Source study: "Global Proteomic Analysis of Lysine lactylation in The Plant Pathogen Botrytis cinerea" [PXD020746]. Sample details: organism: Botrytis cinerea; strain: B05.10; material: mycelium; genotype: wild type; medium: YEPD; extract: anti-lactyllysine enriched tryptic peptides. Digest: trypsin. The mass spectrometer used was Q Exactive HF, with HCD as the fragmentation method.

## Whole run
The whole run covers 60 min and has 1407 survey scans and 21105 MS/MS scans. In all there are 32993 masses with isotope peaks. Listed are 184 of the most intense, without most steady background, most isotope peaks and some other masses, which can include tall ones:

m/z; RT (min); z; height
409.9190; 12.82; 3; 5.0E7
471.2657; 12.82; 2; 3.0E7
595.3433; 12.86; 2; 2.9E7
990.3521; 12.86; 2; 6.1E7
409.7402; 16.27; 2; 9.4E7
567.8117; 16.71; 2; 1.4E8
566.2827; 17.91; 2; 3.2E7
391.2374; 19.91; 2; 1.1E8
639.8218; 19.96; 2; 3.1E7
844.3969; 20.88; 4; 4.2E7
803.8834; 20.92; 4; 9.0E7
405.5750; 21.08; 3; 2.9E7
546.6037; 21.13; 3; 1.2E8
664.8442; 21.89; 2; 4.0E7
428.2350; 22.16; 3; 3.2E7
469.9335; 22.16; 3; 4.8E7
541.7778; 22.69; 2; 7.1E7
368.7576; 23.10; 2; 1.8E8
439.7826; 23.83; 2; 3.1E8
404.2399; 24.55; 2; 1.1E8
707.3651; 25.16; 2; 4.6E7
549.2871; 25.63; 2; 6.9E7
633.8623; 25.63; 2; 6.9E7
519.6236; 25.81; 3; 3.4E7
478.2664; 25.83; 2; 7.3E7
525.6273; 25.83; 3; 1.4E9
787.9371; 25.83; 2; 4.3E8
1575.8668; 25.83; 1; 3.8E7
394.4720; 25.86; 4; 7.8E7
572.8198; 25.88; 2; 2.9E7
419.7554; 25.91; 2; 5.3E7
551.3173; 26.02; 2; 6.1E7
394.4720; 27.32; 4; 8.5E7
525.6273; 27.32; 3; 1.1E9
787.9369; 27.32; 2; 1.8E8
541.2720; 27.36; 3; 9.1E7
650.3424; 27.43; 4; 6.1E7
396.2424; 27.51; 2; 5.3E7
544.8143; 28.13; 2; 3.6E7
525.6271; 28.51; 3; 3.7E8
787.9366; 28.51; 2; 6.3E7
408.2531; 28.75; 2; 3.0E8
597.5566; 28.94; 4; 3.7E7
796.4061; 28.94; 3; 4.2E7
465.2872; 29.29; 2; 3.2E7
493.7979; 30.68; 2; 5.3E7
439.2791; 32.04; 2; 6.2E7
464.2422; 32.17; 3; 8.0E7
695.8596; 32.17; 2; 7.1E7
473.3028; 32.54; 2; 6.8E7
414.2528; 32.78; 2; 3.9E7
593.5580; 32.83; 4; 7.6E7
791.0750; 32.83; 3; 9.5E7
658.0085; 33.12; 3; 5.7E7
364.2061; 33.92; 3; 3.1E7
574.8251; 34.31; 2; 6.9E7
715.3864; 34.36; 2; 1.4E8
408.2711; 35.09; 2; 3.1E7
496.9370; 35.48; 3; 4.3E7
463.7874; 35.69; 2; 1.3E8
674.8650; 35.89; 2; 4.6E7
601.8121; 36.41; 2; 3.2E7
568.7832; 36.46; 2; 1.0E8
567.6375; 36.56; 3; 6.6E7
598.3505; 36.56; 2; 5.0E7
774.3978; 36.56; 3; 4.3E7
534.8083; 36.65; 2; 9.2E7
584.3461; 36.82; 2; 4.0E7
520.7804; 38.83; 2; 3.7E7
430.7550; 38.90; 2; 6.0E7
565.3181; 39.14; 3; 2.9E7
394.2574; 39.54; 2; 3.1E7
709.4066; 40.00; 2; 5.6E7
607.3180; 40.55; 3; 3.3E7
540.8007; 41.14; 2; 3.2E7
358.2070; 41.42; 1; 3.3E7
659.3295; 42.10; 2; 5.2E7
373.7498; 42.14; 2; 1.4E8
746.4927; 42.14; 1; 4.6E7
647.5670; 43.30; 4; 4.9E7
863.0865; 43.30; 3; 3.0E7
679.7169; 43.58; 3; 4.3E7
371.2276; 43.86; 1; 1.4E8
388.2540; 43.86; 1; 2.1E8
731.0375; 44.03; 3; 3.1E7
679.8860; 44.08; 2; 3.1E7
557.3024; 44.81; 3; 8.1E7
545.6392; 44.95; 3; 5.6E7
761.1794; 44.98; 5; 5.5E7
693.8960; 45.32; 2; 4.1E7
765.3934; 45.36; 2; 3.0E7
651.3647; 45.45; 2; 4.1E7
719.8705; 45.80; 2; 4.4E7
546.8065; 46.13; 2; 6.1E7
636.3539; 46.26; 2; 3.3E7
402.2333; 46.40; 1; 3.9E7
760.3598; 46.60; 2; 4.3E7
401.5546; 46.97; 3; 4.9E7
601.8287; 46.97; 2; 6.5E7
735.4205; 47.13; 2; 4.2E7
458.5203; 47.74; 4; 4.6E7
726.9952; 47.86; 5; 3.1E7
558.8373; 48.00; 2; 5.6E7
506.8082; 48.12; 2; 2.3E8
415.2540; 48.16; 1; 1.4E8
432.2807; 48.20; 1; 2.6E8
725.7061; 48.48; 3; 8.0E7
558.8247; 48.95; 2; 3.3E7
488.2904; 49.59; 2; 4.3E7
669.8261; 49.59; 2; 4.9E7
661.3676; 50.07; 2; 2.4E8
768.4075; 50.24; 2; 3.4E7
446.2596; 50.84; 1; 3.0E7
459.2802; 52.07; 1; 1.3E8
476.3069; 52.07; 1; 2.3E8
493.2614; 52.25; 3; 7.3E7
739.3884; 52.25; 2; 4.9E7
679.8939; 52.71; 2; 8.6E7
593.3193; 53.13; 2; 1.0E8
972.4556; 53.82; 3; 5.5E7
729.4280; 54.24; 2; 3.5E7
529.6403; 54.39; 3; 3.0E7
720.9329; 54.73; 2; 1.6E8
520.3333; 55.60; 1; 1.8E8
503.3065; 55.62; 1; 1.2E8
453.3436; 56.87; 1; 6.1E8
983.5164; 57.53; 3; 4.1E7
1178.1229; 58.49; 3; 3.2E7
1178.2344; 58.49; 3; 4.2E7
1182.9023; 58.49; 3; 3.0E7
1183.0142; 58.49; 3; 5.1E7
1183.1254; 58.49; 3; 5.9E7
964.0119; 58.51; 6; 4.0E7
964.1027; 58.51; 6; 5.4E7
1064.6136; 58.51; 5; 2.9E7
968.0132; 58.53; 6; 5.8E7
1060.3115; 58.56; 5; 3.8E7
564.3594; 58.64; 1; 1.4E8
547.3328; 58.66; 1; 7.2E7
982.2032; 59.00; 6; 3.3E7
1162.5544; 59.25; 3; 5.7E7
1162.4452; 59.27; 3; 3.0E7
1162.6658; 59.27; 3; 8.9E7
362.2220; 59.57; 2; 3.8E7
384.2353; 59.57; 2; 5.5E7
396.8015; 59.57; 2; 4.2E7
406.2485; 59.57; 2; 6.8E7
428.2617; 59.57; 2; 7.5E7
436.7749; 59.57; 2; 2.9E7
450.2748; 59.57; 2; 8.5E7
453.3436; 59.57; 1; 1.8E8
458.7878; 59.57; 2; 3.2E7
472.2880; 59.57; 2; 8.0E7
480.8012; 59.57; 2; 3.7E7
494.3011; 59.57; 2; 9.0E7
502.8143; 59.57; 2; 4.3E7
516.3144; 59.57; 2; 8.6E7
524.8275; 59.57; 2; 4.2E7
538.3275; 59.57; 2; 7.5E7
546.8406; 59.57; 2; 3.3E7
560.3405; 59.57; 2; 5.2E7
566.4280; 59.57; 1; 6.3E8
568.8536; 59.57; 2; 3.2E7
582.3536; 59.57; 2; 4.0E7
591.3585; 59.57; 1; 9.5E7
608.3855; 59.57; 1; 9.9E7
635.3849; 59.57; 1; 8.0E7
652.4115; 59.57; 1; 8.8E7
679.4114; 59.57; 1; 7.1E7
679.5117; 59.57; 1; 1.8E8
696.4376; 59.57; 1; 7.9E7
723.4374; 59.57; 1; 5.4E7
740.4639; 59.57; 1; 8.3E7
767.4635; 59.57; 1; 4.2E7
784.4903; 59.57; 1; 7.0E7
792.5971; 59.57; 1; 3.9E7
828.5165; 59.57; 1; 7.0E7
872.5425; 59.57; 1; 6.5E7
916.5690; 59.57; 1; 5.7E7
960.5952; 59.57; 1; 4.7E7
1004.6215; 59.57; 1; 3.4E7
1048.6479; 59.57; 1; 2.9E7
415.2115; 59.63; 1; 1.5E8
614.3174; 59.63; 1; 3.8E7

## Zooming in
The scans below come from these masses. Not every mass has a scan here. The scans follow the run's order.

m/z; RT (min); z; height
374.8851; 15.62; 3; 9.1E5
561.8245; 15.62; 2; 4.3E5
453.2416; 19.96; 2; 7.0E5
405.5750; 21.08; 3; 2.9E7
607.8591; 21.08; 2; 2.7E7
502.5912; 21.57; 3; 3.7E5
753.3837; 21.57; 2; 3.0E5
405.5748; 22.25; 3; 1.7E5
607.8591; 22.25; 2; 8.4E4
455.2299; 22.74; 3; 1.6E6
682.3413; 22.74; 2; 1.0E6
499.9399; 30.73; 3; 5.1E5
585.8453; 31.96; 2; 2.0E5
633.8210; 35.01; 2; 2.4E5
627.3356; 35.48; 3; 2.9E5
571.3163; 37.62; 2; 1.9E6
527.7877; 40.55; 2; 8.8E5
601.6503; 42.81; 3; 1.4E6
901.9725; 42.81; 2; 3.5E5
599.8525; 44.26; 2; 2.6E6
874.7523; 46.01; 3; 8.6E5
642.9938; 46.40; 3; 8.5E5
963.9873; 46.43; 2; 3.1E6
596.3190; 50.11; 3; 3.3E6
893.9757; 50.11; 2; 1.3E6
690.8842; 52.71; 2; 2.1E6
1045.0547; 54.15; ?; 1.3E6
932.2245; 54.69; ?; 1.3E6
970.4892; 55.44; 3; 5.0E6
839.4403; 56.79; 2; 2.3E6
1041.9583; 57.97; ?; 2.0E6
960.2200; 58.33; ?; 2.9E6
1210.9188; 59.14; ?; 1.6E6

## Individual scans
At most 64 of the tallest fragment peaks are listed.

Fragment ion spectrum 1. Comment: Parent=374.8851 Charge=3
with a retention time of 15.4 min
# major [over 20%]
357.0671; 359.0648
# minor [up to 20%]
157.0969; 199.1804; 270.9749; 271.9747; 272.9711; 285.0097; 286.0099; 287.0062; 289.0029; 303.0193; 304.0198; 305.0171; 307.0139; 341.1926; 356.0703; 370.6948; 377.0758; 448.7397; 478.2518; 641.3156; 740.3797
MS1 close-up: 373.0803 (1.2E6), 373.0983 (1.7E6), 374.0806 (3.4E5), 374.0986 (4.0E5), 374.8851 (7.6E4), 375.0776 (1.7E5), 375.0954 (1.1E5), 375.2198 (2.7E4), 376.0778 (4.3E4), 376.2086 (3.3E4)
What each peak is: y3 +HGK (341.1926), y4 +H (478.2518), y5 +Y (641.3156), y6 +V (740.3797), y6++ (370.6948), y8++ +GV (448.7397), a2 (199.1804)
Best hit: LIGVVYHHGK
Chance of being right: 90%
Alternative assignments: none in contention

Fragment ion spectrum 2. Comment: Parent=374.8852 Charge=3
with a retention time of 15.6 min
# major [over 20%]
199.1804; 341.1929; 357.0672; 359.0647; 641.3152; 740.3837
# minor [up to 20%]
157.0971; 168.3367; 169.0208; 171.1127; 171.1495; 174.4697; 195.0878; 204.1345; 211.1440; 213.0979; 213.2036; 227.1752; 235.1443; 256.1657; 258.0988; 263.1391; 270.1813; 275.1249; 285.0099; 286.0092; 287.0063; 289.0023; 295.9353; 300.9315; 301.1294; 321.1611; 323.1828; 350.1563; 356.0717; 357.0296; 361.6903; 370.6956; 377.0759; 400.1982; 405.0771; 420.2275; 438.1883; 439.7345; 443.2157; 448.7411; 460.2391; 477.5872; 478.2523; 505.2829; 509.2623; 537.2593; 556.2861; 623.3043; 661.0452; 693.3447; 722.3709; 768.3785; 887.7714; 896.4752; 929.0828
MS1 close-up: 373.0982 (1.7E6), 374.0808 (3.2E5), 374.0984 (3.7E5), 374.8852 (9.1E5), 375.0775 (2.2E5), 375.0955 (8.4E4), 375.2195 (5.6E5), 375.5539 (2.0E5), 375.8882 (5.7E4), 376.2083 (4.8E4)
Same precursor as scan 1 and at about the same time. Recurring here: that scan's y3, y4, y5, y6, y6++ and y8++.
What each peak is: y2 +GK (204.1345), y3 +H (341.1929), y4 +H (478.2523), y5 +Y (641.3152), y5++ (321.1611), y6 +V (740.3837), y6++ (370.6956), y7++ +V (420.2275), y8 +G (896.4752), y8++ (448.7411), y9++ +I (505.2829), b2 +LI (227.1752), y3-H2O (323.1828), y4-H2O (460.2391), a2 (199.1804), internal GV (157.0971), internal IG (171.1127), internal HG (195.0878), internal VY-CO (235.1443), internal GVV (256.1657), internal VY (263.1391), internal IGV (270.1813), internal HH (275.1249), internal YH (301.1294), internal VYH (400.1982), internal YHH (438.1883), internal VYHH (537.2593)
Best hit: LIGVVYHHGK
Chance of being right: 99%
Alternative assignments: none in contention

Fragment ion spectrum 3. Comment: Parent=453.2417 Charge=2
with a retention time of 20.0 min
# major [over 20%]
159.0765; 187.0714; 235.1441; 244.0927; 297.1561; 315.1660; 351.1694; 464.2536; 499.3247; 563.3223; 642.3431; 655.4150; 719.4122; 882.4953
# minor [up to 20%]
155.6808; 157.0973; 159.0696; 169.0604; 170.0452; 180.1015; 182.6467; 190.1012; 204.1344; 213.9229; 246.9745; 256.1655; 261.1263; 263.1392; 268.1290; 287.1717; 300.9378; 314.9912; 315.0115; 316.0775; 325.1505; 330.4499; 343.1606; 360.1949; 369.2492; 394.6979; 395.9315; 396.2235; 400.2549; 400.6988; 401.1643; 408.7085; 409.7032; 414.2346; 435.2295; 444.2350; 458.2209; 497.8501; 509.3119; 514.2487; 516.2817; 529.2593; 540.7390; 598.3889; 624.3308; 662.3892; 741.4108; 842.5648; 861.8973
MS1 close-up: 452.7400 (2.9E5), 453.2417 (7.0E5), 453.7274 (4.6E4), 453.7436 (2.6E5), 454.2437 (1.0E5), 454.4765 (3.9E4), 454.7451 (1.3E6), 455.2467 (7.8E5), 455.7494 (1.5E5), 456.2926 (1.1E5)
What each peak is: y2 +GK (204.1344), y3 +M[Oxidation] (351.1694), y4 +L (464.2536), y5 +V (563.3223), y6 +V (662.3892), y7 +G (719.4122), b2 +GE (187.0714), b3 +G (244.0927), b4 +V (343.1606), y3-CH4SO (287.1717), y4-CH4SO (400.2549), y5-CH4SO (499.3247), y6-CH4SO (598.3889), y7-CH4SO (655.4150), b2-H2O (169.0604), b4-H2O (325.1505), a2 (159.0765), a4 (315.1660), precursor-H2O++ (444.2350), internal GV (157.0973), internal GVV (256.1655), internal LM[Oxidation] (261.1263), internal VLM[Oxidation] (360.1949), internal GVVL (369.2492)
Best hit: GEGVVLM[Oxidation]GK
Chance of being right: 99%
Alternative assignments: none in contention

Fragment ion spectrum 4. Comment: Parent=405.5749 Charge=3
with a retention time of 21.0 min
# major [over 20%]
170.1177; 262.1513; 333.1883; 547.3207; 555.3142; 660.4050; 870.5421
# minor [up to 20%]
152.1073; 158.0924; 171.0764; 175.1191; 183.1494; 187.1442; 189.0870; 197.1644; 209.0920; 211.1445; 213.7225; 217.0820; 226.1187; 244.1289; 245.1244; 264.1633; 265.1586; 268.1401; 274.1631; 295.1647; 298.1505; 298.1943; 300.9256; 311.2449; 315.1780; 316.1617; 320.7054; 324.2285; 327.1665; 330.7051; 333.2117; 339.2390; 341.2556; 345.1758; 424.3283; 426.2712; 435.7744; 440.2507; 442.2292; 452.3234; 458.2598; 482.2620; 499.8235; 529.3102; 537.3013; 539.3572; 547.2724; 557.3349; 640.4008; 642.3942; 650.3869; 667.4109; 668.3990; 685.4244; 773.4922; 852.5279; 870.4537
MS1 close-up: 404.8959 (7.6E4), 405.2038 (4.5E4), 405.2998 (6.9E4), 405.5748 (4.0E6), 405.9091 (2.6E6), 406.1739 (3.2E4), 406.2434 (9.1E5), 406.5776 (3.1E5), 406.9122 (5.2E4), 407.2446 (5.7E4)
What each peak is: y1 +R (175.1191), y2 +S (262.1513), y3 +A (333.1883), y4 +K[hydroxyisobutyryl] (547.3207), y4++ (274.1631), y5 +L (660.4050), y5++ (330.7051), y6 +L (773.4922), y7 +P (870.5421), y7++ (435.7744), y8++ +K (499.8235), y9++ +D (557.3349), b2 +TD (217.0820), b3 +K (345.1758), b4 +P (442.2292), b5 +L (555.3142), b6 +L (668.3990), y1-NH3 (158.0924), y2-NH3 (245.1244), y3-H2O (315.1780), y3-NH3 (316.1617), y4-H2O (529.3102), y4-H2O++ (265.1586), y5-H2O (642.3942), y7-H2O (852.5279), b3-H2O (327.1665), b5-H2O (537.3013), b6-H2O (650.3869), a2 (189.0870), a6 (640.4008), internal PL-CO (183.1494), internal PL (211.1445), internal DK (244.1289), internal PLL (324.2285), internal KPL (339.2390), internal KPLL (452.3234)
Best hit: TDKPLLK[hydroxyisobutyryl]ASR
Chance of being right: 90%
Alternative assignments: none in contention

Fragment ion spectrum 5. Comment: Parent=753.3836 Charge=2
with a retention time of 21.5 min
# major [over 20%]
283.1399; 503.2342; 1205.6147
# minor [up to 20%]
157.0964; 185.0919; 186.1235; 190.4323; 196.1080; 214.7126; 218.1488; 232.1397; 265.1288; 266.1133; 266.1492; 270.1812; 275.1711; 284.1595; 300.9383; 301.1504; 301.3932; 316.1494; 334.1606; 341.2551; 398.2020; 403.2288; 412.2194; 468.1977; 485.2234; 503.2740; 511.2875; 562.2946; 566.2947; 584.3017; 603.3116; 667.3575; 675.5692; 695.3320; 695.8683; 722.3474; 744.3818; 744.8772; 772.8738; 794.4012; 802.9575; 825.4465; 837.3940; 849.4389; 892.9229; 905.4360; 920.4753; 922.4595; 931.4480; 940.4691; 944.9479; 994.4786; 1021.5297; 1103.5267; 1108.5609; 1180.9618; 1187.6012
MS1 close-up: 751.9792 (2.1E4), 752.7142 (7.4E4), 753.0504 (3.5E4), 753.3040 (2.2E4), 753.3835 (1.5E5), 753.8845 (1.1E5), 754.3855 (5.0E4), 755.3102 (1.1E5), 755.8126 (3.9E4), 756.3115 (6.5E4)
What each peak is: y2 +AK (218.1488), y3 +G (275.1711), y4 +Q (403.2288), y5 +Y (566.2947), y6 +E (695.3320), y7 +V (794.4012), y8 +Q (922.4595), y9 +V (1021.5297), y10 +S (1108.5609), y11 +P (1205.6147), y11++ (603.3116), y12++ +K (667.3575), y13++ +G (695.8683), b3 +DGK (301.1504), b4 +P (398.2020), b6 +SV (584.3017), b9 +QVE (940.4691), b10 +Y (1103.5267), y8-NH3 (905.4360), y11-H2O (1187.6012), b3-H2O (283.1399), precursor-H2O++ (744.3818), internal PS-CO (157.0964), internal PS (185.0919), internal GK (186.1235), internal PSV-H2O (266.1492), internal PSV (284.1595), internal PSVQ (412.2194), internal PSVQV (511.2875), precursor-H2O++ 13C (744.8772)
Best hit: DGKPSVQVEYQGAK
Chance of being right: 99%
Alternative assignments: none in contention

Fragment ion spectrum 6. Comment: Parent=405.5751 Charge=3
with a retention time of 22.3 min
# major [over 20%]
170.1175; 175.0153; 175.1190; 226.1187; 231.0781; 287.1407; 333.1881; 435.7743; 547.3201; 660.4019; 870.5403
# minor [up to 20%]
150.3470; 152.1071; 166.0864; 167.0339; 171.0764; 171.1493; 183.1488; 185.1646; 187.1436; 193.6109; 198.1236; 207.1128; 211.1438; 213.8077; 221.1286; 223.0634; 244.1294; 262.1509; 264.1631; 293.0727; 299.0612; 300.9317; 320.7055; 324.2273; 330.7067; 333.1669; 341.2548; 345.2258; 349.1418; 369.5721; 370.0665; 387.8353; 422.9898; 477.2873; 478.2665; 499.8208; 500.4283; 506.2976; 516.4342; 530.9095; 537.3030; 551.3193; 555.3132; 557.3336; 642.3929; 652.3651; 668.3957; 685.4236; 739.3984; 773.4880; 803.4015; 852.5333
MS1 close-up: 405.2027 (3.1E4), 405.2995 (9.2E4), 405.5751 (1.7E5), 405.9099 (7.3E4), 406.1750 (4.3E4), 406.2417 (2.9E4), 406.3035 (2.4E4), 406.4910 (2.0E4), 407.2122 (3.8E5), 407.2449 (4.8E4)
Same precursor as scan 4. Shared peaks include that scan's y4, y5, y5++, y6, y7, y7++, y8++ and y9++.
What each peak is: y1 +R (175.1190), y2 +S (262.1509), y3 +A (333.1881), y4 +K[hydroxyisobutyryl] (547.3201), y5 +L (660.4019), y5++ (330.7067), y6 +L (773.4880), y7 +P (870.5403), y7++ (435.7743), y8++ +K (499.8208), y9++ +D (557.3336), b5 (555.3132), b6 +L (668.3957), b8++ +K[hydroxyisobutyryl]A (477.2873), y5-H2O (642.3929), y7-H2O (852.5333), b5-H2O (537.3030), internal PL-CO (183.1488), internal PL (211.1438), internal DK (244.1294), internal PLL (324.2273)
Best hit: TDKPLLK[hydroxyisobutyryl]ASR
Chance of being right: 90%
Alternative assignments: none in contention

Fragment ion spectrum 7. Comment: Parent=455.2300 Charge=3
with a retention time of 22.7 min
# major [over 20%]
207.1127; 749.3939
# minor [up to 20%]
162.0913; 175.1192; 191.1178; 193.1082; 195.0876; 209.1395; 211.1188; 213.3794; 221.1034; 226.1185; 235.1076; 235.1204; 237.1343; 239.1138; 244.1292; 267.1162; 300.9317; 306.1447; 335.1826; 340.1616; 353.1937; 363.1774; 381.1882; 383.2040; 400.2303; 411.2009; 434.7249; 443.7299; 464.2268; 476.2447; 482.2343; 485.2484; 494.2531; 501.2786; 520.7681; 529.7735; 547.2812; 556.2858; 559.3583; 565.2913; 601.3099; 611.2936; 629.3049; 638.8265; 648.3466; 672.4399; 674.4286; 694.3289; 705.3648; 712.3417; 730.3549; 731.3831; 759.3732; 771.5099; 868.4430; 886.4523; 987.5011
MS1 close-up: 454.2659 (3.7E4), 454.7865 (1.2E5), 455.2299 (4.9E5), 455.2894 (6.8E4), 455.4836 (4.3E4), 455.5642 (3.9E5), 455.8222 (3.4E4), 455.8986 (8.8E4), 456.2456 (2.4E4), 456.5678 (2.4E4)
What each peak is: y1 +R (175.1192), y3 +PQ (400.2303), y4 +T (501.2786), y5 +F (648.3466), y6 +T (749.3939), y7 +H (886.4523), y7++ (443.7299), y8 +T (987.5011), y8++ (494.2531), y9++ +A (529.7735), y10++ +A (565.2913), y11++ +F (638.8265), b2 +SF (235.1076), b3 +A (306.1447), y3-NH3 (383.2040), y6-H2O (731.3831), y7-H2O (868.4430), y7-H2O++ (434.7249), y8-H2O++ (485.2484), y9-H2O++ (520.7681), y10-H2O++ (556.2858), a2 (207.1127), internal TH-CO (211.1188), internal TH-H2O (221.1034), internal PQ (226.1185), internal TH (239.1138), internal AAT (244.1292), internal THT (340.1616), internal AATH (381.1882), internal ATHT (411.2009)
Best hit: SFAATHTFTPQR
Chance of being right: 99%
Alternative assignments: none in contention

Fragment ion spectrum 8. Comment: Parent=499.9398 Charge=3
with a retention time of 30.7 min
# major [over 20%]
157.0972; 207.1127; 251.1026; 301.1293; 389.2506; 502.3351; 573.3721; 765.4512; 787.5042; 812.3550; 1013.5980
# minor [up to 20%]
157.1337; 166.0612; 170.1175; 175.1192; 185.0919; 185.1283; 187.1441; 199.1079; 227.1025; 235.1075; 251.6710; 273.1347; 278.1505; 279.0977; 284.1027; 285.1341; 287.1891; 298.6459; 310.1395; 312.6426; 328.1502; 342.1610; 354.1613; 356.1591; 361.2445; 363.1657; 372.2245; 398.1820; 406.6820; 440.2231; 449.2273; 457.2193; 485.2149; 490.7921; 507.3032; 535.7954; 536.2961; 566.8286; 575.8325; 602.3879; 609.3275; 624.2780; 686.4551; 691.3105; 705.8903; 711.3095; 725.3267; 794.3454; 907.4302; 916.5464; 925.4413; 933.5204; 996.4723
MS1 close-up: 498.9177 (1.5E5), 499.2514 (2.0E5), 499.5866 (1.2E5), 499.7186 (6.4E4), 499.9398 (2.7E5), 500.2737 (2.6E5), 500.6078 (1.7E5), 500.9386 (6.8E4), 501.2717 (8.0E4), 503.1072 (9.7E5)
What each peak is: y1 +R (175.1192), y2 +K[hydroxyisobutyryl] (389.2506), y3 +I (502.3351), y3++ (251.6710), y4 +A (573.3721), y4++ (287.1891), y5 +L (686.4551), y6 +T (787.5042), y7 +E (916.5464), y8 +P (1013.5980), y8++ (507.3032), y9++ +H (575.8325), y11++ +PY (705.8903), b2 +SP (185.0919), b4 +YH (485.2149), b6 +PE (711.3095), b6++ (356.1591), b7 +T (812.3550), b7++ (406.6820), b8 +L (925.4413), b9 +A (996.4723), y2-NH3 (372.2245), y9-H2O++ (566.8286), b7-H2O (794.3454), b8-H2O (907.4302), a2 (157.0972), a4 (457.2193), internal LA-CO (157.1337), internal LA (185.1283), internal PE-CO (199.1079), internal PE (227.1025), internal YH-CO (273.1347), internal YH (301.1293), internal PET-H2O (310.1395), internal PET (328.1502), internal PYH (398.1820), internal PYHPE (624.2780), internal PYHPET (725.3267)
Best hit: SPYHPETLAIK[hydroxyisobutyryl]R
Chance of being right: 90%
Alternative assignments: none in contention

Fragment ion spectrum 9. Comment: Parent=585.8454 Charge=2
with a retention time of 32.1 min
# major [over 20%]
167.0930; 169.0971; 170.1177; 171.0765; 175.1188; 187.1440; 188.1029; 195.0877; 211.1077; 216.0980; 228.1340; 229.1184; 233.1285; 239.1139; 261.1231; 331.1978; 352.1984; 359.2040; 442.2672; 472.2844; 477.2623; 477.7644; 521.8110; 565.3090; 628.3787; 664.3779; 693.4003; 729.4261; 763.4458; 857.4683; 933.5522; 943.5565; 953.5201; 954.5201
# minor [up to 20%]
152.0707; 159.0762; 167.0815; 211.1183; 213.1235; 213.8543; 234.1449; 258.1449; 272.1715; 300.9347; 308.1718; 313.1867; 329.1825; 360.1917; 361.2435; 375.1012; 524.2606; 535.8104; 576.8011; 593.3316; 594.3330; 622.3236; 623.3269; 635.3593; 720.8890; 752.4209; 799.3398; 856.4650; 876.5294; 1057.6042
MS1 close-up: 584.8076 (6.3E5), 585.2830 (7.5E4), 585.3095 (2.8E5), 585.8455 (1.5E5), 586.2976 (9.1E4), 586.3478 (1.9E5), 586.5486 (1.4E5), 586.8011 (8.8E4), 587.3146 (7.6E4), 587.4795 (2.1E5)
What each peak is: y1 +R (175.1188), y2 +P (272.1715), y3 +S (359.2040), y4 +I (472.2844), y6 +GV (628.3787), y7 +T (729.4261), y8 +K[hydroxyisobutyryl] (943.5565), y9 +N (1057.6042), b2 +LN (228.1340), b3 +K[hydroxyisobutyryl] (442.2672), b2-NH3 (211.1077), internal TGV (258.1449)
Best hit: LNK[hydroxyisobutyryl]TGVISPR
Chance of being right: 90%
Alternative assignments: none in contention

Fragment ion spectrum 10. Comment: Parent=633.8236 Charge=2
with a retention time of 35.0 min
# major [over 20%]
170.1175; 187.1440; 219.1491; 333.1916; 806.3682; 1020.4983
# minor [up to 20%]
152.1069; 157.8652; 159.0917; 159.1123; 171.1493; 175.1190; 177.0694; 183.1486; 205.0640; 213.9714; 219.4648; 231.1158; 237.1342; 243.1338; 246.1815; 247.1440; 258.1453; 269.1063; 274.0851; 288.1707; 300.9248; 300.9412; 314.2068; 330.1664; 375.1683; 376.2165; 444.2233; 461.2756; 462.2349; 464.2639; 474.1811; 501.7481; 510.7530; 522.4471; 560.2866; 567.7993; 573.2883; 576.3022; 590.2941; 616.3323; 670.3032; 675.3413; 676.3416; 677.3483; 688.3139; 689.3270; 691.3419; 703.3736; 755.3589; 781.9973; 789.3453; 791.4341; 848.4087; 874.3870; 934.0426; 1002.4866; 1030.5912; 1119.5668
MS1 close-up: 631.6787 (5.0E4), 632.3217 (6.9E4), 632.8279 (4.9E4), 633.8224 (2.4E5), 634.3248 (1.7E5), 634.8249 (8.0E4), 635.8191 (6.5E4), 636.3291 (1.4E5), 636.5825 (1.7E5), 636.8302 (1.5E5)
What each peak is: y2 +WK (333.1916), y3 +E (462.2349), y4 +Q (590.2941), y5 +T (691.3419), y6 +D (806.3682), y7 +K[hydroxyisobutyryl] (1020.4983), y7++ (510.7530), y8 +V (1119.5668), y8++ (560.2866), b2 +FV (247.1440), b3 +K[hydroxyisobutyryl] (461.2756), b4 +D (576.3022), b5 +T (677.3483), y3-H2O (444.2233), y6-NH3 (789.3453), y7-H2O (1002.4866), y7-H2O++ (501.7481), a2 (219.1491), internal VK[hydroxyisobutyryl] (314.2068), internal K[hydroxyisobutyryl]D (330.1664), internal DTQE (474.1811), imm. W (159.0917)
Best hit: FVK[hydroxyisobutyryl]DTQEWK
Chance of being right: 90%
Alternative assignments: none in contention

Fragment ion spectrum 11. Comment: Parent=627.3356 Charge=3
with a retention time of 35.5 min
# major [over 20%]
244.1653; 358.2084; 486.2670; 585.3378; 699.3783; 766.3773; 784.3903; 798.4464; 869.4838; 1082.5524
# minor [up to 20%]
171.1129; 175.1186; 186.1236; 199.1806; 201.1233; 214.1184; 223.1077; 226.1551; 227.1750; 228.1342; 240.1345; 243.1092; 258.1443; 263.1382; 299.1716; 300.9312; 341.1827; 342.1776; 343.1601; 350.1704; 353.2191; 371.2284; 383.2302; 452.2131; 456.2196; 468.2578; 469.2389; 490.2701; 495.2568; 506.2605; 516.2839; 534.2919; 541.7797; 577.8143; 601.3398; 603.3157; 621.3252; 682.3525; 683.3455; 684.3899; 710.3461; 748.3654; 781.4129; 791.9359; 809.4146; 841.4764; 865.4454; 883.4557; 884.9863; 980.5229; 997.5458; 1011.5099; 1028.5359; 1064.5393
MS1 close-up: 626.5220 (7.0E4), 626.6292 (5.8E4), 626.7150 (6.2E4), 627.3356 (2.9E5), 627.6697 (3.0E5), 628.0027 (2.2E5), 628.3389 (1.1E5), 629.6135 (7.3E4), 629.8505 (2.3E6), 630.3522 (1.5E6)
What each peak is: y2 +PK (244.1653), y3 +N (358.2084), y4 +Q (486.2670), y5 +V (585.3378), y6 +N (699.3783), y7 +V (798.4464), y8 +A (869.4838), y9 +Q (997.5458), b2 +EK (258.1443), b3 +L (371.2284), b4 +Y (534.2919), b5 +S (621.3252), b6 +Y (784.3903), b7 +V (883.4557), b8 +Q (1011.5099), b8++ (506.2605), b9 +A (1082.5524), b9++ (541.7797), y2-H2O (226.1551), y3-NH3 (341.1827), y4-H2O (468.2578), y4-NH3 (469.2389), y6-NH3 (682.3525), y7-NH3 (781.4129), y9-NH3 (980.5229), b2-H2O (240.1345), b3-H2O (353.2191), b4-H2O (516.2839), b5-H2O (603.3157), b6-H2O (766.3773), b7-H2O (865.4454), b9-H2O (1064.5393), internal AV (171.1129), internal VN-CO (186.1236), internal VN (214.1184), internal VQ (228.1342), internal QN (243.1092), internal YV (263.1382), internal VQA (299.1716), internal NVQ (342.1776), internal SYV (350.1704), internal NVQN (456.2196)
Best hit: EKLYSYVQAVNVQNPK
Chance of being right: 99%
Alternative assignments: none in contention

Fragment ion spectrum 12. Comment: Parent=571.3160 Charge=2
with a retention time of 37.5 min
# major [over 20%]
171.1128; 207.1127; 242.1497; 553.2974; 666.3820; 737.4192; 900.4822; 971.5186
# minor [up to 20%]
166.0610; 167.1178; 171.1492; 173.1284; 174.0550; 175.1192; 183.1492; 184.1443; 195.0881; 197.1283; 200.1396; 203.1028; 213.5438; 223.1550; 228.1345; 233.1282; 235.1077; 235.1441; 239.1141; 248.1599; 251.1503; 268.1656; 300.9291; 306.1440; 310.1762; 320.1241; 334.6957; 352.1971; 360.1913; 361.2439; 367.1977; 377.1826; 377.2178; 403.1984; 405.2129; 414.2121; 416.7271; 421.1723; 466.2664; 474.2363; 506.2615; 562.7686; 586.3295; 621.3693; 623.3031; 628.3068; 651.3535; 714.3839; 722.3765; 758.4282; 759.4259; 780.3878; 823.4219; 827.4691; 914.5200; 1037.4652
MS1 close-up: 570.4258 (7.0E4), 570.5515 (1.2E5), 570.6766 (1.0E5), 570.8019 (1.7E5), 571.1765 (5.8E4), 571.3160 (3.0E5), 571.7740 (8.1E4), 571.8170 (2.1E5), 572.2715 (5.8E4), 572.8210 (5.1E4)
What each peak is: y2 +YK (310.1762), y3 +G (367.1977), y4 +V (466.2664), y5 +S (553.2974), y6 +L (666.3820), y7 +A (737.4192), y8 +Y (900.4822), y9 +A (971.5186), b2 +AV (171.1128), b3 +A (242.1497), b4 +Y (405.2129), a4 (377.2178), internal AY-CO (207.1127), internal AY (235.1077), internal AYA (306.1440)
Best hit: AVAYALSVGYK
Chance of being right: 99%
Alternative assignments: none in contention

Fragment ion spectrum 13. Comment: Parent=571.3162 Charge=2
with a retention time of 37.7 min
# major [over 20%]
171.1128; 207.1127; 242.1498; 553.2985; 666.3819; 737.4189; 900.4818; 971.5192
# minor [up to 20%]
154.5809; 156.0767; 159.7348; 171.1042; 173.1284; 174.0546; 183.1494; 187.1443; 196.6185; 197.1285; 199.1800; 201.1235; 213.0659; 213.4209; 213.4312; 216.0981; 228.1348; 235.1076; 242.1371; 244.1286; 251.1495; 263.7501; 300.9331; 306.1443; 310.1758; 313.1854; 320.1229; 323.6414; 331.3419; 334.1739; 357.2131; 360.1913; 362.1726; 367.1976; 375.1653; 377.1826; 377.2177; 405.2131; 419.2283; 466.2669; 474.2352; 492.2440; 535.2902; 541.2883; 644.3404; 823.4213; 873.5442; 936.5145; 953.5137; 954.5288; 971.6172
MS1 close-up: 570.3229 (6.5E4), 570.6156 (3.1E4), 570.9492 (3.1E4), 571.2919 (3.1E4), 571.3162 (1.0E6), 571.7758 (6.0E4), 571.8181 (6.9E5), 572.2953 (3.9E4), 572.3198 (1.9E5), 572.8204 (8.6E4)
The same precursor as scan 12 and at about the same time. Recurring here: that scan's y2, y3, y4, y5, y6, y7, y8 and y9.
What each peak is: y2 +YK (310.1758), y3 +G (367.1976), y4 +V (466.2669), y5 +S (553.2985), y6 +L (666.3819), y7 +A (737.4189), y8 +Y (900.4818), y9 +A (971.5192), b2 +AV (171.1128), b3 +A (242.1498), b4 +Y (405.2131), y5-H2O (535.2902), y9-H2O (953.5137), a4 (377.2177), internal LS-CO (173.1284), internal LS (201.1235), internal AY-CO (207.1127), internal AY (235.1076), internal SVG (244.1286), internal AYA (306.1443), internal VAY (334.1739), internal LSVG (357.2131), internal AYAL (419.2283)
Best hit: AVAYALSVGYK
Chance of being right: 99%
Alternative assignments: none in contention

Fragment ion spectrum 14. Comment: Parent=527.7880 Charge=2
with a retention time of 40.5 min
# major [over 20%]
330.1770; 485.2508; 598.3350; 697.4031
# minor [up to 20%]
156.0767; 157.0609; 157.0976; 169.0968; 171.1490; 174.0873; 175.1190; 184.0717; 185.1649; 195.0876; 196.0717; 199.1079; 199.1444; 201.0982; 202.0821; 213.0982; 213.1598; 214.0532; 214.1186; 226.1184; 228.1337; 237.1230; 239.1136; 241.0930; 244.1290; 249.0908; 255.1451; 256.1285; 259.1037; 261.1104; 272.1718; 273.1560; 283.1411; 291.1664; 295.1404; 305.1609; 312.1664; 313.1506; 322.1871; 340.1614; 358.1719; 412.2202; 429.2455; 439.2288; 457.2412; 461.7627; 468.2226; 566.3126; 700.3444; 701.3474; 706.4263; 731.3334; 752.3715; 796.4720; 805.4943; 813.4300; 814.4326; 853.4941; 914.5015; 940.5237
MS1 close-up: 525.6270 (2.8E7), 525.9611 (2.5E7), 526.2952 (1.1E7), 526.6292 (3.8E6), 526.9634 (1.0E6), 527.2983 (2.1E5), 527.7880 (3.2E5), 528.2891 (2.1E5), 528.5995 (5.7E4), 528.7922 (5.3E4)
What each peak is: y1 +R (175.1190), y2 +F (322.1871), y3 +Y (485.2508), y4 +I (598.3350), y5 +V (697.4031), y6 +V (796.4720), y7 +G (853.4941), y8 +S (940.5237), b3 +GGS (202.0821), b4 +G (259.1037), b5 +V (358.1719), b6 +V (457.2412), y2-NH3 (305.1609), y3-NH3 (468.2226), y8-H2O++ (461.7627), b3-H2O (184.0717), b4-H2O (241.0930), b5-H2O (340.1614), b6-H2O (439.2288), a3 (174.0873), a5 (330.1770), a6 (429.2455), internal GV (157.0976), internal VV-CO (171.1490), internal VI-CO (185.1649), internal VV (199.1444), internal VI (213.1598), internal SGV-H2O (226.1184), internal SGV (244.1290)
Best hit: GGSGVVIYFR
Chance of being right: 99%
Alternative assignments: none in contention

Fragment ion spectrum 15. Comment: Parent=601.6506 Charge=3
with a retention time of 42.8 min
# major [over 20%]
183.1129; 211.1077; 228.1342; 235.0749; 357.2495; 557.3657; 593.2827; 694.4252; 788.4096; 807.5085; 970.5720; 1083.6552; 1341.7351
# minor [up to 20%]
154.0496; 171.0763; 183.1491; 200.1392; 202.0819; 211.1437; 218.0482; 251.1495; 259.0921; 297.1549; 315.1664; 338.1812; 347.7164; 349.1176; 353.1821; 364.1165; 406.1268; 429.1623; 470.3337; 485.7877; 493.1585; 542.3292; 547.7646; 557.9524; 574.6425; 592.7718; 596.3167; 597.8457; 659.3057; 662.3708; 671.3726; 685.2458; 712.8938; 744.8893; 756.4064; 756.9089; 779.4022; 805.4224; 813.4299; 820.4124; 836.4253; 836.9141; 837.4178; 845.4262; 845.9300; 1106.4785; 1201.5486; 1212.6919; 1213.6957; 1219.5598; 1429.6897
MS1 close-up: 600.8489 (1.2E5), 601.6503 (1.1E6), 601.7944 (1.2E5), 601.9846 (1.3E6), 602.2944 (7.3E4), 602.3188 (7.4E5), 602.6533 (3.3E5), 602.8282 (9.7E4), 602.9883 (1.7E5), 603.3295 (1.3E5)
What each peak is: y3 +PIK (357.2495), y4 +L (470.3337), y5 +S (557.3657), y6 +H (694.4252), y6++ (347.7164), y7 +L (807.5085), y8 +Y (970.5720), y8++ (485.7877), y9 +I (1083.6552), y9++ (542.3292), y10 +E (1212.6919), y11 +E (1341.7351), y11++ (671.3726), y12++ +M[Oxidation] (744.8893), y13++ +S (788.4096), y14++ +N (845.4262), b2 +IN (228.1342), b3 +S (315.1664), y10-H2O++ (597.8457), y11-H2O++ (662.3708), y12-CH4SO++ (712.8938), y13-CH4SO++ (756.4064), y13-H2O++ (779.4022), y14-CH4SO++ (813.4299), y14-H2O++ (836.4253), y14-NH3++ (836.9141), b2-NH3 (211.1077), b3-H2O (297.1549), b14-NH3++ (820.4124), a2 (200.1392), internal LP-CO (183.1491), internal NS (202.0819), internal LP (211.1437), internal SM[Oxidation] (235.0749), internal LH (251.1495), internal EE (259.0921), internal LHS (338.1812), internal NSM[Oxidation] (349.1176), internal SM[Oxidation]E (364.1165), internal M[Oxidation]EE (406.1268), internal SM[Oxidation]EE (493.1585), y13-CH4SO++ 13C (756.9089), y14-NH3++ 13C (837.4178), y14++ 13C (845.9300), y10 13C (1213.6957)
Best hit: INSM[Oxidation]EEIYLHSLPIK
Chance of being right: 99%
Alternative assignments: none in contention

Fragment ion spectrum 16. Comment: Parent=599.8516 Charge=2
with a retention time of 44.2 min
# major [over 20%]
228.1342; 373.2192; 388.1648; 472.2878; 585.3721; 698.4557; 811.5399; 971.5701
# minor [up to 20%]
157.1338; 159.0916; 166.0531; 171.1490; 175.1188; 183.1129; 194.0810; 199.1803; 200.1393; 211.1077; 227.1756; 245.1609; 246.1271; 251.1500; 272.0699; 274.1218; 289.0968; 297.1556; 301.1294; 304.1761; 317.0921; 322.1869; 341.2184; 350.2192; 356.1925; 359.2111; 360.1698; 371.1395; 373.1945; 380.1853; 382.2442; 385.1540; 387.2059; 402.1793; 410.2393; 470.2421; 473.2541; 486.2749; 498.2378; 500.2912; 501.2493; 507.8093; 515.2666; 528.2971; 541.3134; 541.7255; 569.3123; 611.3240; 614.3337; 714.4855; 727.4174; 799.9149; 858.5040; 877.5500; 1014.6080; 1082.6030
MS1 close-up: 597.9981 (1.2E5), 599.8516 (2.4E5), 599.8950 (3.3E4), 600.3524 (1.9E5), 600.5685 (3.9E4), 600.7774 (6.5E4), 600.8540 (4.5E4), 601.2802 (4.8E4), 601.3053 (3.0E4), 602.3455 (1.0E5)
What each peak is: y1 +R (175.1188), y3 +PT (373.2192), y4 +V (472.2878), y5 +L (585.3721), y6 +I (698.4557), y7 +L (811.5399), y8 +C[Carbamidomethyl] (971.5701), b2 +VQ (228.1342), b3 +C[Carbamidomethyl] (388.1648), b4 +L (501.2493), b5 +I (614.3337), b6 +L (727.4174), y3-NH3 (356.1925), y6-NH3++ (341.2184), y9-NH3 (1082.6030), y9-H2O++ (541.3134), b2-NH3 (211.1077), b3-NH3 (371.1395), a2 (200.1393), a3 (360.1698), a4 (473.2541), internal LI-CO (199.1803), internal LI (227.1756), internal C[Carbamidomethyl]L-CO (246.1271), internal C[Carbamidomethyl]L (274.1218), internal QC[Carbamidomethyl] (289.0968), internal C[Carbamidomethyl]LI (387.2059), internal QC[Carbamidomethyl]L (402.1793), internal C[Carbamidomethyl]LIL (500.2912), internal QC[Carbamidomethyl]LI (515.2666)
Best hit: VQC[Carbamidomethyl]LILVPTR
Chance of being right: 99%
Alternative assignments: none in contention

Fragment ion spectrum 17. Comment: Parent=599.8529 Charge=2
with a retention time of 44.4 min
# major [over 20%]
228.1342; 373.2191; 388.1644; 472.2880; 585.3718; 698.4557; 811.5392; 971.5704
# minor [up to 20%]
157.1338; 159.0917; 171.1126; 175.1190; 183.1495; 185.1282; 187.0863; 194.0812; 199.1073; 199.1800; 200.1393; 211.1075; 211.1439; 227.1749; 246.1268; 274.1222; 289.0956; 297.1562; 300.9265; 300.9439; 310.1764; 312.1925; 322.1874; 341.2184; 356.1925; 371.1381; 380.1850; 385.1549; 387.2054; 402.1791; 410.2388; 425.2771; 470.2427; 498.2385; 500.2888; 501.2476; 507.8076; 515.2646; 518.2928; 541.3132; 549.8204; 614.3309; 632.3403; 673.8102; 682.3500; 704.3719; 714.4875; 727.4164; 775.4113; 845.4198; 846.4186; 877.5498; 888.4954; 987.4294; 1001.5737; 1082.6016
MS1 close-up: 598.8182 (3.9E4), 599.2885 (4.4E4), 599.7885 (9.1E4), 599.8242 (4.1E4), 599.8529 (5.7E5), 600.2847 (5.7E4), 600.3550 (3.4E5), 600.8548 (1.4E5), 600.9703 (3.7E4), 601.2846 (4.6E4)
The same precursor as scan 16 and at about the same time. The peaks in common include scan 16's b6, y1, y3, y4, y5, y6, y7 and y8.
What each peak is: y1 +R (175.1190), y3 +PT (373.2191), y4 +V (472.2880), y5 +L (585.3718), y6 +I (698.4557), y7 +L (811.5392), y8 +C[Carbamidomethyl] (971.5704), b2 +VQ (228.1342), b3 +C[Carbamidomethyl] (388.1644), b4 +L (501.2476), b5 +I (614.3309), b6 +L (727.4164), y3-NH3 (356.1925), y6-NH3++ (341.2184), y9-NH3 (1082.6016), y9-H2O++ (541.3132), b2-NH3 (211.1075), b3-NH3 (371.1381), a2 (200.1393), internal PT-CO (171.1126), internal PT (199.1073), internal LI-CO (199.1800), internal LI (227.1749), internal C[Carbamidomethyl]L-CO (246.1268), internal C[Carbamidomethyl]L (274.1222), internal QC[Carbamidomethyl] (289.0956), internal C[Carbamidomethyl]LI (387.2054), internal QC[Carbamidomethyl]L (402.1791), internal C[Carbamidomethyl]LIL (500.2888), internal QC[Carbamidomethyl]LI (515.2646)
Best hit: VQC[Carbamidomethyl]LILVPTR
Chance of being right: 99%
Alternative assignments: none in contention

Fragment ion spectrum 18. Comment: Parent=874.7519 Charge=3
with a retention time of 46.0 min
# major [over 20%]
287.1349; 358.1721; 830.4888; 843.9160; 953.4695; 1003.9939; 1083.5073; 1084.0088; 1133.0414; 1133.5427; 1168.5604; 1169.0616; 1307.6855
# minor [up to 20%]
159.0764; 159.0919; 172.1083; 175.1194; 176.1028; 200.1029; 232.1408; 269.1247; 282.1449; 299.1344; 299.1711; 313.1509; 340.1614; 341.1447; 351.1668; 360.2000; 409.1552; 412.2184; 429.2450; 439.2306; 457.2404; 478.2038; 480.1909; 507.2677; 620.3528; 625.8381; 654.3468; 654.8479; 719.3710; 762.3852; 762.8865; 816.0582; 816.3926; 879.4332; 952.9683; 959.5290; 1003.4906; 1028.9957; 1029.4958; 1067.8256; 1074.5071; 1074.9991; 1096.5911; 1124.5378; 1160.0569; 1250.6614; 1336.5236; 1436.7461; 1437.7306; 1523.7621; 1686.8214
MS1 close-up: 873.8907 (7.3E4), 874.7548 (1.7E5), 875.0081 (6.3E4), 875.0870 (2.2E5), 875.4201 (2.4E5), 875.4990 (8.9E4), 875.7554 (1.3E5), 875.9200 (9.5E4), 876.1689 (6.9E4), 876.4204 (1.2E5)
What each peak is: y1 +R (175.1194), y2 +G (232.1408), y3 +Q (360.2000), y4 +F (507.2677), y5 +I (620.3528), y7 +PI (830.4888), y8 +E (959.5290), y9 +H (1096.5911), y11 +PG (1250.6614), y11++ (625.8381), y12 +G (1307.6855), y12++ (654.3468), y14 +SE (1523.7621), y14++ (762.3852), y15 +Y (1686.8214), y15++ (843.9160), y16++ +A (879.4332), y17++ +F (952.9683), y18++ +T (1003.4906), y19++ +C[Carbamidomethyl] (1083.5073), y20++ +V (1133.0414), y21++ +A (1168.5604), b2 +SA (159.0764), b3 +Q (287.1349), b4 +A (358.1721), b5 +V (457.2404), y19-H2O++ (1074.5071), y19-NH3++ (1074.9991), y20-NH3++ (1124.5378), y21-NH3++ (1160.0569), b3-H2O (269.1247), b4-H2O (340.1614), b4-NH3 (341.1447), b5-H2O (439.2306), a5 (429.2450), internal AQ-CO (172.1083), internal AQ (200.1029), internal QAV (299.1711), internal C[Carbamidomethyl]TF (409.1552), internal C[Carbamidomethyl]TFA (480.1909), y12++ 13C (654.8479), y14++ 13C (762.8865), y17++ 13C (953.4695), y18++ 13C (1003.9939), y19++ 13C (1084.0088), y20++ 13C (1133.5427), y21++ 13C (1169.0616)
Best hit: SAQAVC[Carbamidomethyl]TFAYSEGPGHEPIIFQGR
Chance of being right: 99%
Alternative assignments: none in contention

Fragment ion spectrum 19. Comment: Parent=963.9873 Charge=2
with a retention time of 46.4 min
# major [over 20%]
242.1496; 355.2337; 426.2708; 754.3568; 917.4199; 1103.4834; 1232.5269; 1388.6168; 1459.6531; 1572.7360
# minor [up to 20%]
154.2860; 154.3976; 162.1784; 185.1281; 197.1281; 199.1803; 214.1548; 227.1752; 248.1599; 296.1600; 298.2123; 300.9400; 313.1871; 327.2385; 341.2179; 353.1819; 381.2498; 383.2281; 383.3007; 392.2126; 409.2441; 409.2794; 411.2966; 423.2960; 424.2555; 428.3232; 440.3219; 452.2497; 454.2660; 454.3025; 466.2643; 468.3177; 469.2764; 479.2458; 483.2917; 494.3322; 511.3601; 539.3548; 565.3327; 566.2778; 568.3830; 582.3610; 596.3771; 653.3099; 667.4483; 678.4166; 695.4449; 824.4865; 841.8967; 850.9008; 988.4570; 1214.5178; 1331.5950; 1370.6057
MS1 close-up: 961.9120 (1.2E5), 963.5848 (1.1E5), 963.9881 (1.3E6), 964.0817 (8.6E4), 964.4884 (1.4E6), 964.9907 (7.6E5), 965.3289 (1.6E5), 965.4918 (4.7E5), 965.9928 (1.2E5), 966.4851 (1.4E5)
What each peak is: y2 +TK (248.1599), y4 +GS (392.2126), y5 +S (479.2458), y6 +S (566.2778), y7 +S (653.3099), y8 +T (754.3568), y9 +Y (917.4199), y10 +A (988.4570), y11 +D (1103.4834), y12 +E (1232.5269), y13 +V (1331.5950), y14 +G (1388.6168), y15 +A (1459.6531), y16 +L (1572.7360), y17++ +Q (850.9008), b2 +LL (227.1752), b3 +Q (355.2337), b4 +L (468.3177), b5 +A (539.3548), b6 +G (596.3771), b7 +V (695.4449), b8 +E (824.4865), y12-H2O (1214.5178), y14-H2O (1370.6057), y17-H2O++ (841.8967), b7-NH3 (678.4166), a2 (199.1803), a3 (327.2385), a4 (440.3219), a5 (511.3601), a6 (568.3830), a7 (667.4483), internal LA (185.1281), internal LQ-CO (214.1548), internal LQ (242.1496), internal QLA (313.1871), internal LAGV (341.2179), internal LQLA (426.2708)
Best hit: LLQLAGVEDAYTSSSGSTK
Chance of being right: 99%
Alternative assignments: none in contention

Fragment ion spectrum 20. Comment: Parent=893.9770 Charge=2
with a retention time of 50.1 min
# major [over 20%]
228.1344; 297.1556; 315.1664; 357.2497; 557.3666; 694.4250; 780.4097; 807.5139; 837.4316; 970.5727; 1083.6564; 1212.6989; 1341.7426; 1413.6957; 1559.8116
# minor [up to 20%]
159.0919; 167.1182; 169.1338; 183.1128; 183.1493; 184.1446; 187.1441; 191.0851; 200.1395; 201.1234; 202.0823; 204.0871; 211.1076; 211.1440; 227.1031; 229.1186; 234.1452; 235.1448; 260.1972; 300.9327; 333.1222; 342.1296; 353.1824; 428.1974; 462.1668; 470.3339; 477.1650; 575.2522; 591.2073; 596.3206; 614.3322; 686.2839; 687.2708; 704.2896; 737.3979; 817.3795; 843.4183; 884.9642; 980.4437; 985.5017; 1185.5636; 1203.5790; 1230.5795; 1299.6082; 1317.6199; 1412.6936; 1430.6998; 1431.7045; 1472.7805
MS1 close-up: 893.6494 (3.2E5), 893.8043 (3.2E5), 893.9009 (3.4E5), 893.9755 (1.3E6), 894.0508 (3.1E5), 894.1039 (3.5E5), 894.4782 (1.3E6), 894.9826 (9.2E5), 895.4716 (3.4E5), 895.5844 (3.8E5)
Compared with scan 15, this peptide measures about 15.99 Da lighter. The peaks in common include scan 15's y4, y5, y6, y7, y8, y9, y10 and y11. Shifted by that mass, divided by the ion's charge: that scan's y13++ to 780.4097, y14++ to 837.4316.
What each peak is: y2 +IK (260.1972), y3 +P (357.2497), y4 +L (470.3339), y5 +S (557.3666), y6 +H (694.4250), y7 +L (807.5139), y8 +Y (970.5727), y9 +I (1083.6564), y10 +E (1212.6989), y11 +E (1341.7426), y12 +M (1472.7805), y13 +S (1559.8116), y13++ (780.4097), y14++ +N (837.4316), b2 +IN (228.1344), b3 +S (315.1664), b5 +ME (575.2522), b6 +E (704.2896), b7 +I (817.3795), b8 +Y (980.4437), b10 +LH (1230.5795), b11 +S (1317.6199), b12 +L (1430.6998), b2-NH3 (211.1076), b3-H2O (297.1556), b4-H2O (428.1974), b6-H2O (686.2839), b6-NH3 (687.2708), b11-H2O (1299.6082), b12-H2O (1412.6936), a2 (200.1395), precursor-H2O++ (884.9642), internal SL-H2O (183.1128), internal LP-CO (183.1493), internal SL (201.1234), internal NS (202.0823), internal LP (211.1440), internal NSM (333.1222), internal NSME (462.1668), internal SMEE (477.1650), b12-H2O 13C (1413.6957), b12 13C (1431.7045)
Best hit: INSMEEIYLHSLPIK
Chance of being right: 99%
Alternative assignments: none in contention

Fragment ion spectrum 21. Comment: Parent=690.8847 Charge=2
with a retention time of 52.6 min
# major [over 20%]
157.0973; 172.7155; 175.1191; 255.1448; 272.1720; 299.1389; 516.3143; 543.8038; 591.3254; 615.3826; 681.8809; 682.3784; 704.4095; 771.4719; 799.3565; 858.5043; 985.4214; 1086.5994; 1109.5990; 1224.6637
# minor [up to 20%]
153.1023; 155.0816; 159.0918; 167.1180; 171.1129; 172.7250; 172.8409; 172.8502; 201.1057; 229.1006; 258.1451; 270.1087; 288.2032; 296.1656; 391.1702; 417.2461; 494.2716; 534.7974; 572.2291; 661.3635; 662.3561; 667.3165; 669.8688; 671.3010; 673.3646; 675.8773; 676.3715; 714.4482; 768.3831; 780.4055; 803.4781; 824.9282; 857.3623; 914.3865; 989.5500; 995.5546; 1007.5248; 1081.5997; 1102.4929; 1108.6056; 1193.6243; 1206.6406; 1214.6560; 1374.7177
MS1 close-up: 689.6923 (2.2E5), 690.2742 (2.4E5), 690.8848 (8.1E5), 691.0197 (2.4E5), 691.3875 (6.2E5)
What each peak is: nothing assigned
Best hit: unknown

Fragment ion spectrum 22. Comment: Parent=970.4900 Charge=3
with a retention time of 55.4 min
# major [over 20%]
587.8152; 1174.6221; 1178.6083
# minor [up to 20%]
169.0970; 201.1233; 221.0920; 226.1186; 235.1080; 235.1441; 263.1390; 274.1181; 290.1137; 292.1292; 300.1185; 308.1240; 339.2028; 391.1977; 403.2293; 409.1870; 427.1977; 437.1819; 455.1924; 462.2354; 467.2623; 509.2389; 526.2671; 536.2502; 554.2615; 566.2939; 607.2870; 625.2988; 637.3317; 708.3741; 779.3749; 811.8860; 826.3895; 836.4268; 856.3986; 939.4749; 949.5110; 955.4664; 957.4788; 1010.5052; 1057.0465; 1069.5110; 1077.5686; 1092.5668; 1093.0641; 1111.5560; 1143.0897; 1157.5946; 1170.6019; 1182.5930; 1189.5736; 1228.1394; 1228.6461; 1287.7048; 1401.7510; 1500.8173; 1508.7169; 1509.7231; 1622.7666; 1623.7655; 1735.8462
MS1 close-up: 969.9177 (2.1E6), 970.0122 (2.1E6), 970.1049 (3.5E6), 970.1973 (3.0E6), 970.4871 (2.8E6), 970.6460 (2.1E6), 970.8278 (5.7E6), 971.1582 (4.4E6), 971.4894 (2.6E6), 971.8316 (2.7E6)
What each peak is: y4 (403.2293), y5 +Y (566.2939), y6 +A (637.3317), y7 +A (708.3741), y8 +Q (836.4268), y9 +L (949.5110), y10 +Q (1077.5686), y11 +P (1174.6221), y11++ (587.8152), y12 +I (1287.7048), y13 +N (1401.7510), y14 +V (1500.8173), y20++ (1057.0465), y21++ +A (1092.5668), y22++ +T (1143.0897), y23++ +A (1178.6083), y24++ +V (1228.1394), b2 +YG (221.0920), b3 +S (308.1240), b4 +F (455.1924), b5 +V (554.2615), b6 +A (625.2988), b15 (1508.7169), b16 +N (1622.7666), b16++ (811.8860), b17 +I (1735.8462), y2-NH3 (201.1233), y11-NH3 (1157.5946), b3-H2O (290.1137), b4-H2O (437.1819), b5-H2O (536.2502), b6-H2O (607.2870), b8-H2O (779.3749), a4 (427.1977), a5 (526.2671), internal PQ (226.1186), internal SF (235.1080), internal GSF-H2O (274.1181), internal GSF (292.1292), internal IPQ (339.2028), internal GSFV (391.1977), internal PQLQ (467.2623), y21++ 13C (1093.0641), y24++ 13C (1228.6461), b15 13C (1509.7231), b16 13C (1623.7655)
Best hit: YGSFVATASMSGHIVNIPQLQAAYNAAK
Chance of being right: 99%
Alternative assignments: none in contention

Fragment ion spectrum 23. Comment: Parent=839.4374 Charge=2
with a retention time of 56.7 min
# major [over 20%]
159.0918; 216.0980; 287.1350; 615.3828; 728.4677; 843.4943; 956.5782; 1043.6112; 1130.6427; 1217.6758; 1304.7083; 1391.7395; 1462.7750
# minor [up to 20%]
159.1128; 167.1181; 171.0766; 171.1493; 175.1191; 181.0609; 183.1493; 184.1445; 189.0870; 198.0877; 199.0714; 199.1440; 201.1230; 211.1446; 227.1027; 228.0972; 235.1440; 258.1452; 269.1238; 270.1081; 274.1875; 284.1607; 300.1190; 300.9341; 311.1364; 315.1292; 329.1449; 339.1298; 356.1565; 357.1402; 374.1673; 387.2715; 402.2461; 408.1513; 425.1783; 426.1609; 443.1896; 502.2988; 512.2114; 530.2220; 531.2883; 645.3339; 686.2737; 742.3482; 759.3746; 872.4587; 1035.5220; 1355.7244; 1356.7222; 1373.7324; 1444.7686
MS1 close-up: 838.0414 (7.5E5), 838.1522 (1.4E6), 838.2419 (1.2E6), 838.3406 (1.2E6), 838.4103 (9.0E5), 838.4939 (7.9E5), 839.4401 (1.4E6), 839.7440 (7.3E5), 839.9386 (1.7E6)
What each peak is: y1 +R (175.1191), y2 +V (274.1875), y3 +I (387.2715), y4 +D (502.2988), y5 +L (615.3828), y6 +I (728.4677), y7 +D (843.4943), y8 +I (956.5782), y9 +S (1043.6112), y10 +S (1130.6427), y11 +S (1217.6758), y12 +S (1304.7083), y13 +S (1391.7395), y14 +A (1462.7750), b2 +SQ (216.0980), b3 +A (287.1350), b4 +S (374.1673), y13-H2O (1373.7324), y14-H2O (1444.7686), b2-H2O (198.0877), b2-NH3 (199.0714), b3-H2O (269.1238), b3-NH3 (270.1081), b4-H2O (356.1565), b4-NH3 (357.1402), b5-H2O (443.1896), b6-H2O (530.2220), internal SI (201.1230)
Best hit: SQASSSSSIDILDIVR
Chance of being right: 99%
Alternative assignments: none in contention

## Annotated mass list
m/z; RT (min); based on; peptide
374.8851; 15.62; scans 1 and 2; LIGVVYHHGK
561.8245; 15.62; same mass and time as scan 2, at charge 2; LIGVVYHHGK
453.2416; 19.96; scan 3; GEGVVLM[Oxidation]GK
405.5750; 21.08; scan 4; TDKPLLK[hydroxyisobutyryl]ASR
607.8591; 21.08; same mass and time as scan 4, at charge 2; TDKPLLK[hydroxyisobutyryl]ASR
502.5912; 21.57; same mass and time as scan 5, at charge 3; DGKPSVQVEYQGAK
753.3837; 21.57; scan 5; DGKPSVQVEYQGAK
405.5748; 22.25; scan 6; TDKPLLK[hydroxyisobutyryl]ASR
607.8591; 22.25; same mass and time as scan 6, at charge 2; TDKPLLK[hydroxyisobutyryl]ASR
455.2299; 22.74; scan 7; SFAATHTFTPQR
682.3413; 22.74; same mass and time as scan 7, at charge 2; SFAATHTFTPQR
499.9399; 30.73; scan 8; SPYHPETLAIK[hydroxyisobutyryl]R
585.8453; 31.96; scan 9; LNK[hydroxyisobutyryl]TGVISPR
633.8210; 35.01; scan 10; FVK[hydroxyisobutyryl]DTQEWK
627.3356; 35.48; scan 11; EKLYSYVQAVNVQNPK
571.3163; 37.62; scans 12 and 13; AVAYALSVGYK
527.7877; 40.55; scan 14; GGSGVVIYFR
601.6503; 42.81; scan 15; INSM[Oxidation]EEIYLHSLPIK
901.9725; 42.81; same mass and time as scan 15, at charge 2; INSM[Oxidation]EEIYLHSLPIK
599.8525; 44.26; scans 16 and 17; VQC[Carbamidomethyl]LILVPTR
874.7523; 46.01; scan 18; SAQAVC[Carbamidomethyl]TFAYSEGPGHEPIIFQGR
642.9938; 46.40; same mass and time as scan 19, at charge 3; LLQLAGVEDAYTSSSGSTK
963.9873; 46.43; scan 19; LLQLAGVEDAYTSSSGSTK
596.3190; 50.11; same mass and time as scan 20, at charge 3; INSMEEIYLHSLPIK
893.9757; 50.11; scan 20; INSMEEIYLHSLPIK
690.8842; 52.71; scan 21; unlabelled
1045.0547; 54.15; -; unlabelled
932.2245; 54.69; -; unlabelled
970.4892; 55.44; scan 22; YGSFVATASMSGHIVNIPQLQAAYNAAK
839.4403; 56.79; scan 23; SQASSSSSIDILDIVR
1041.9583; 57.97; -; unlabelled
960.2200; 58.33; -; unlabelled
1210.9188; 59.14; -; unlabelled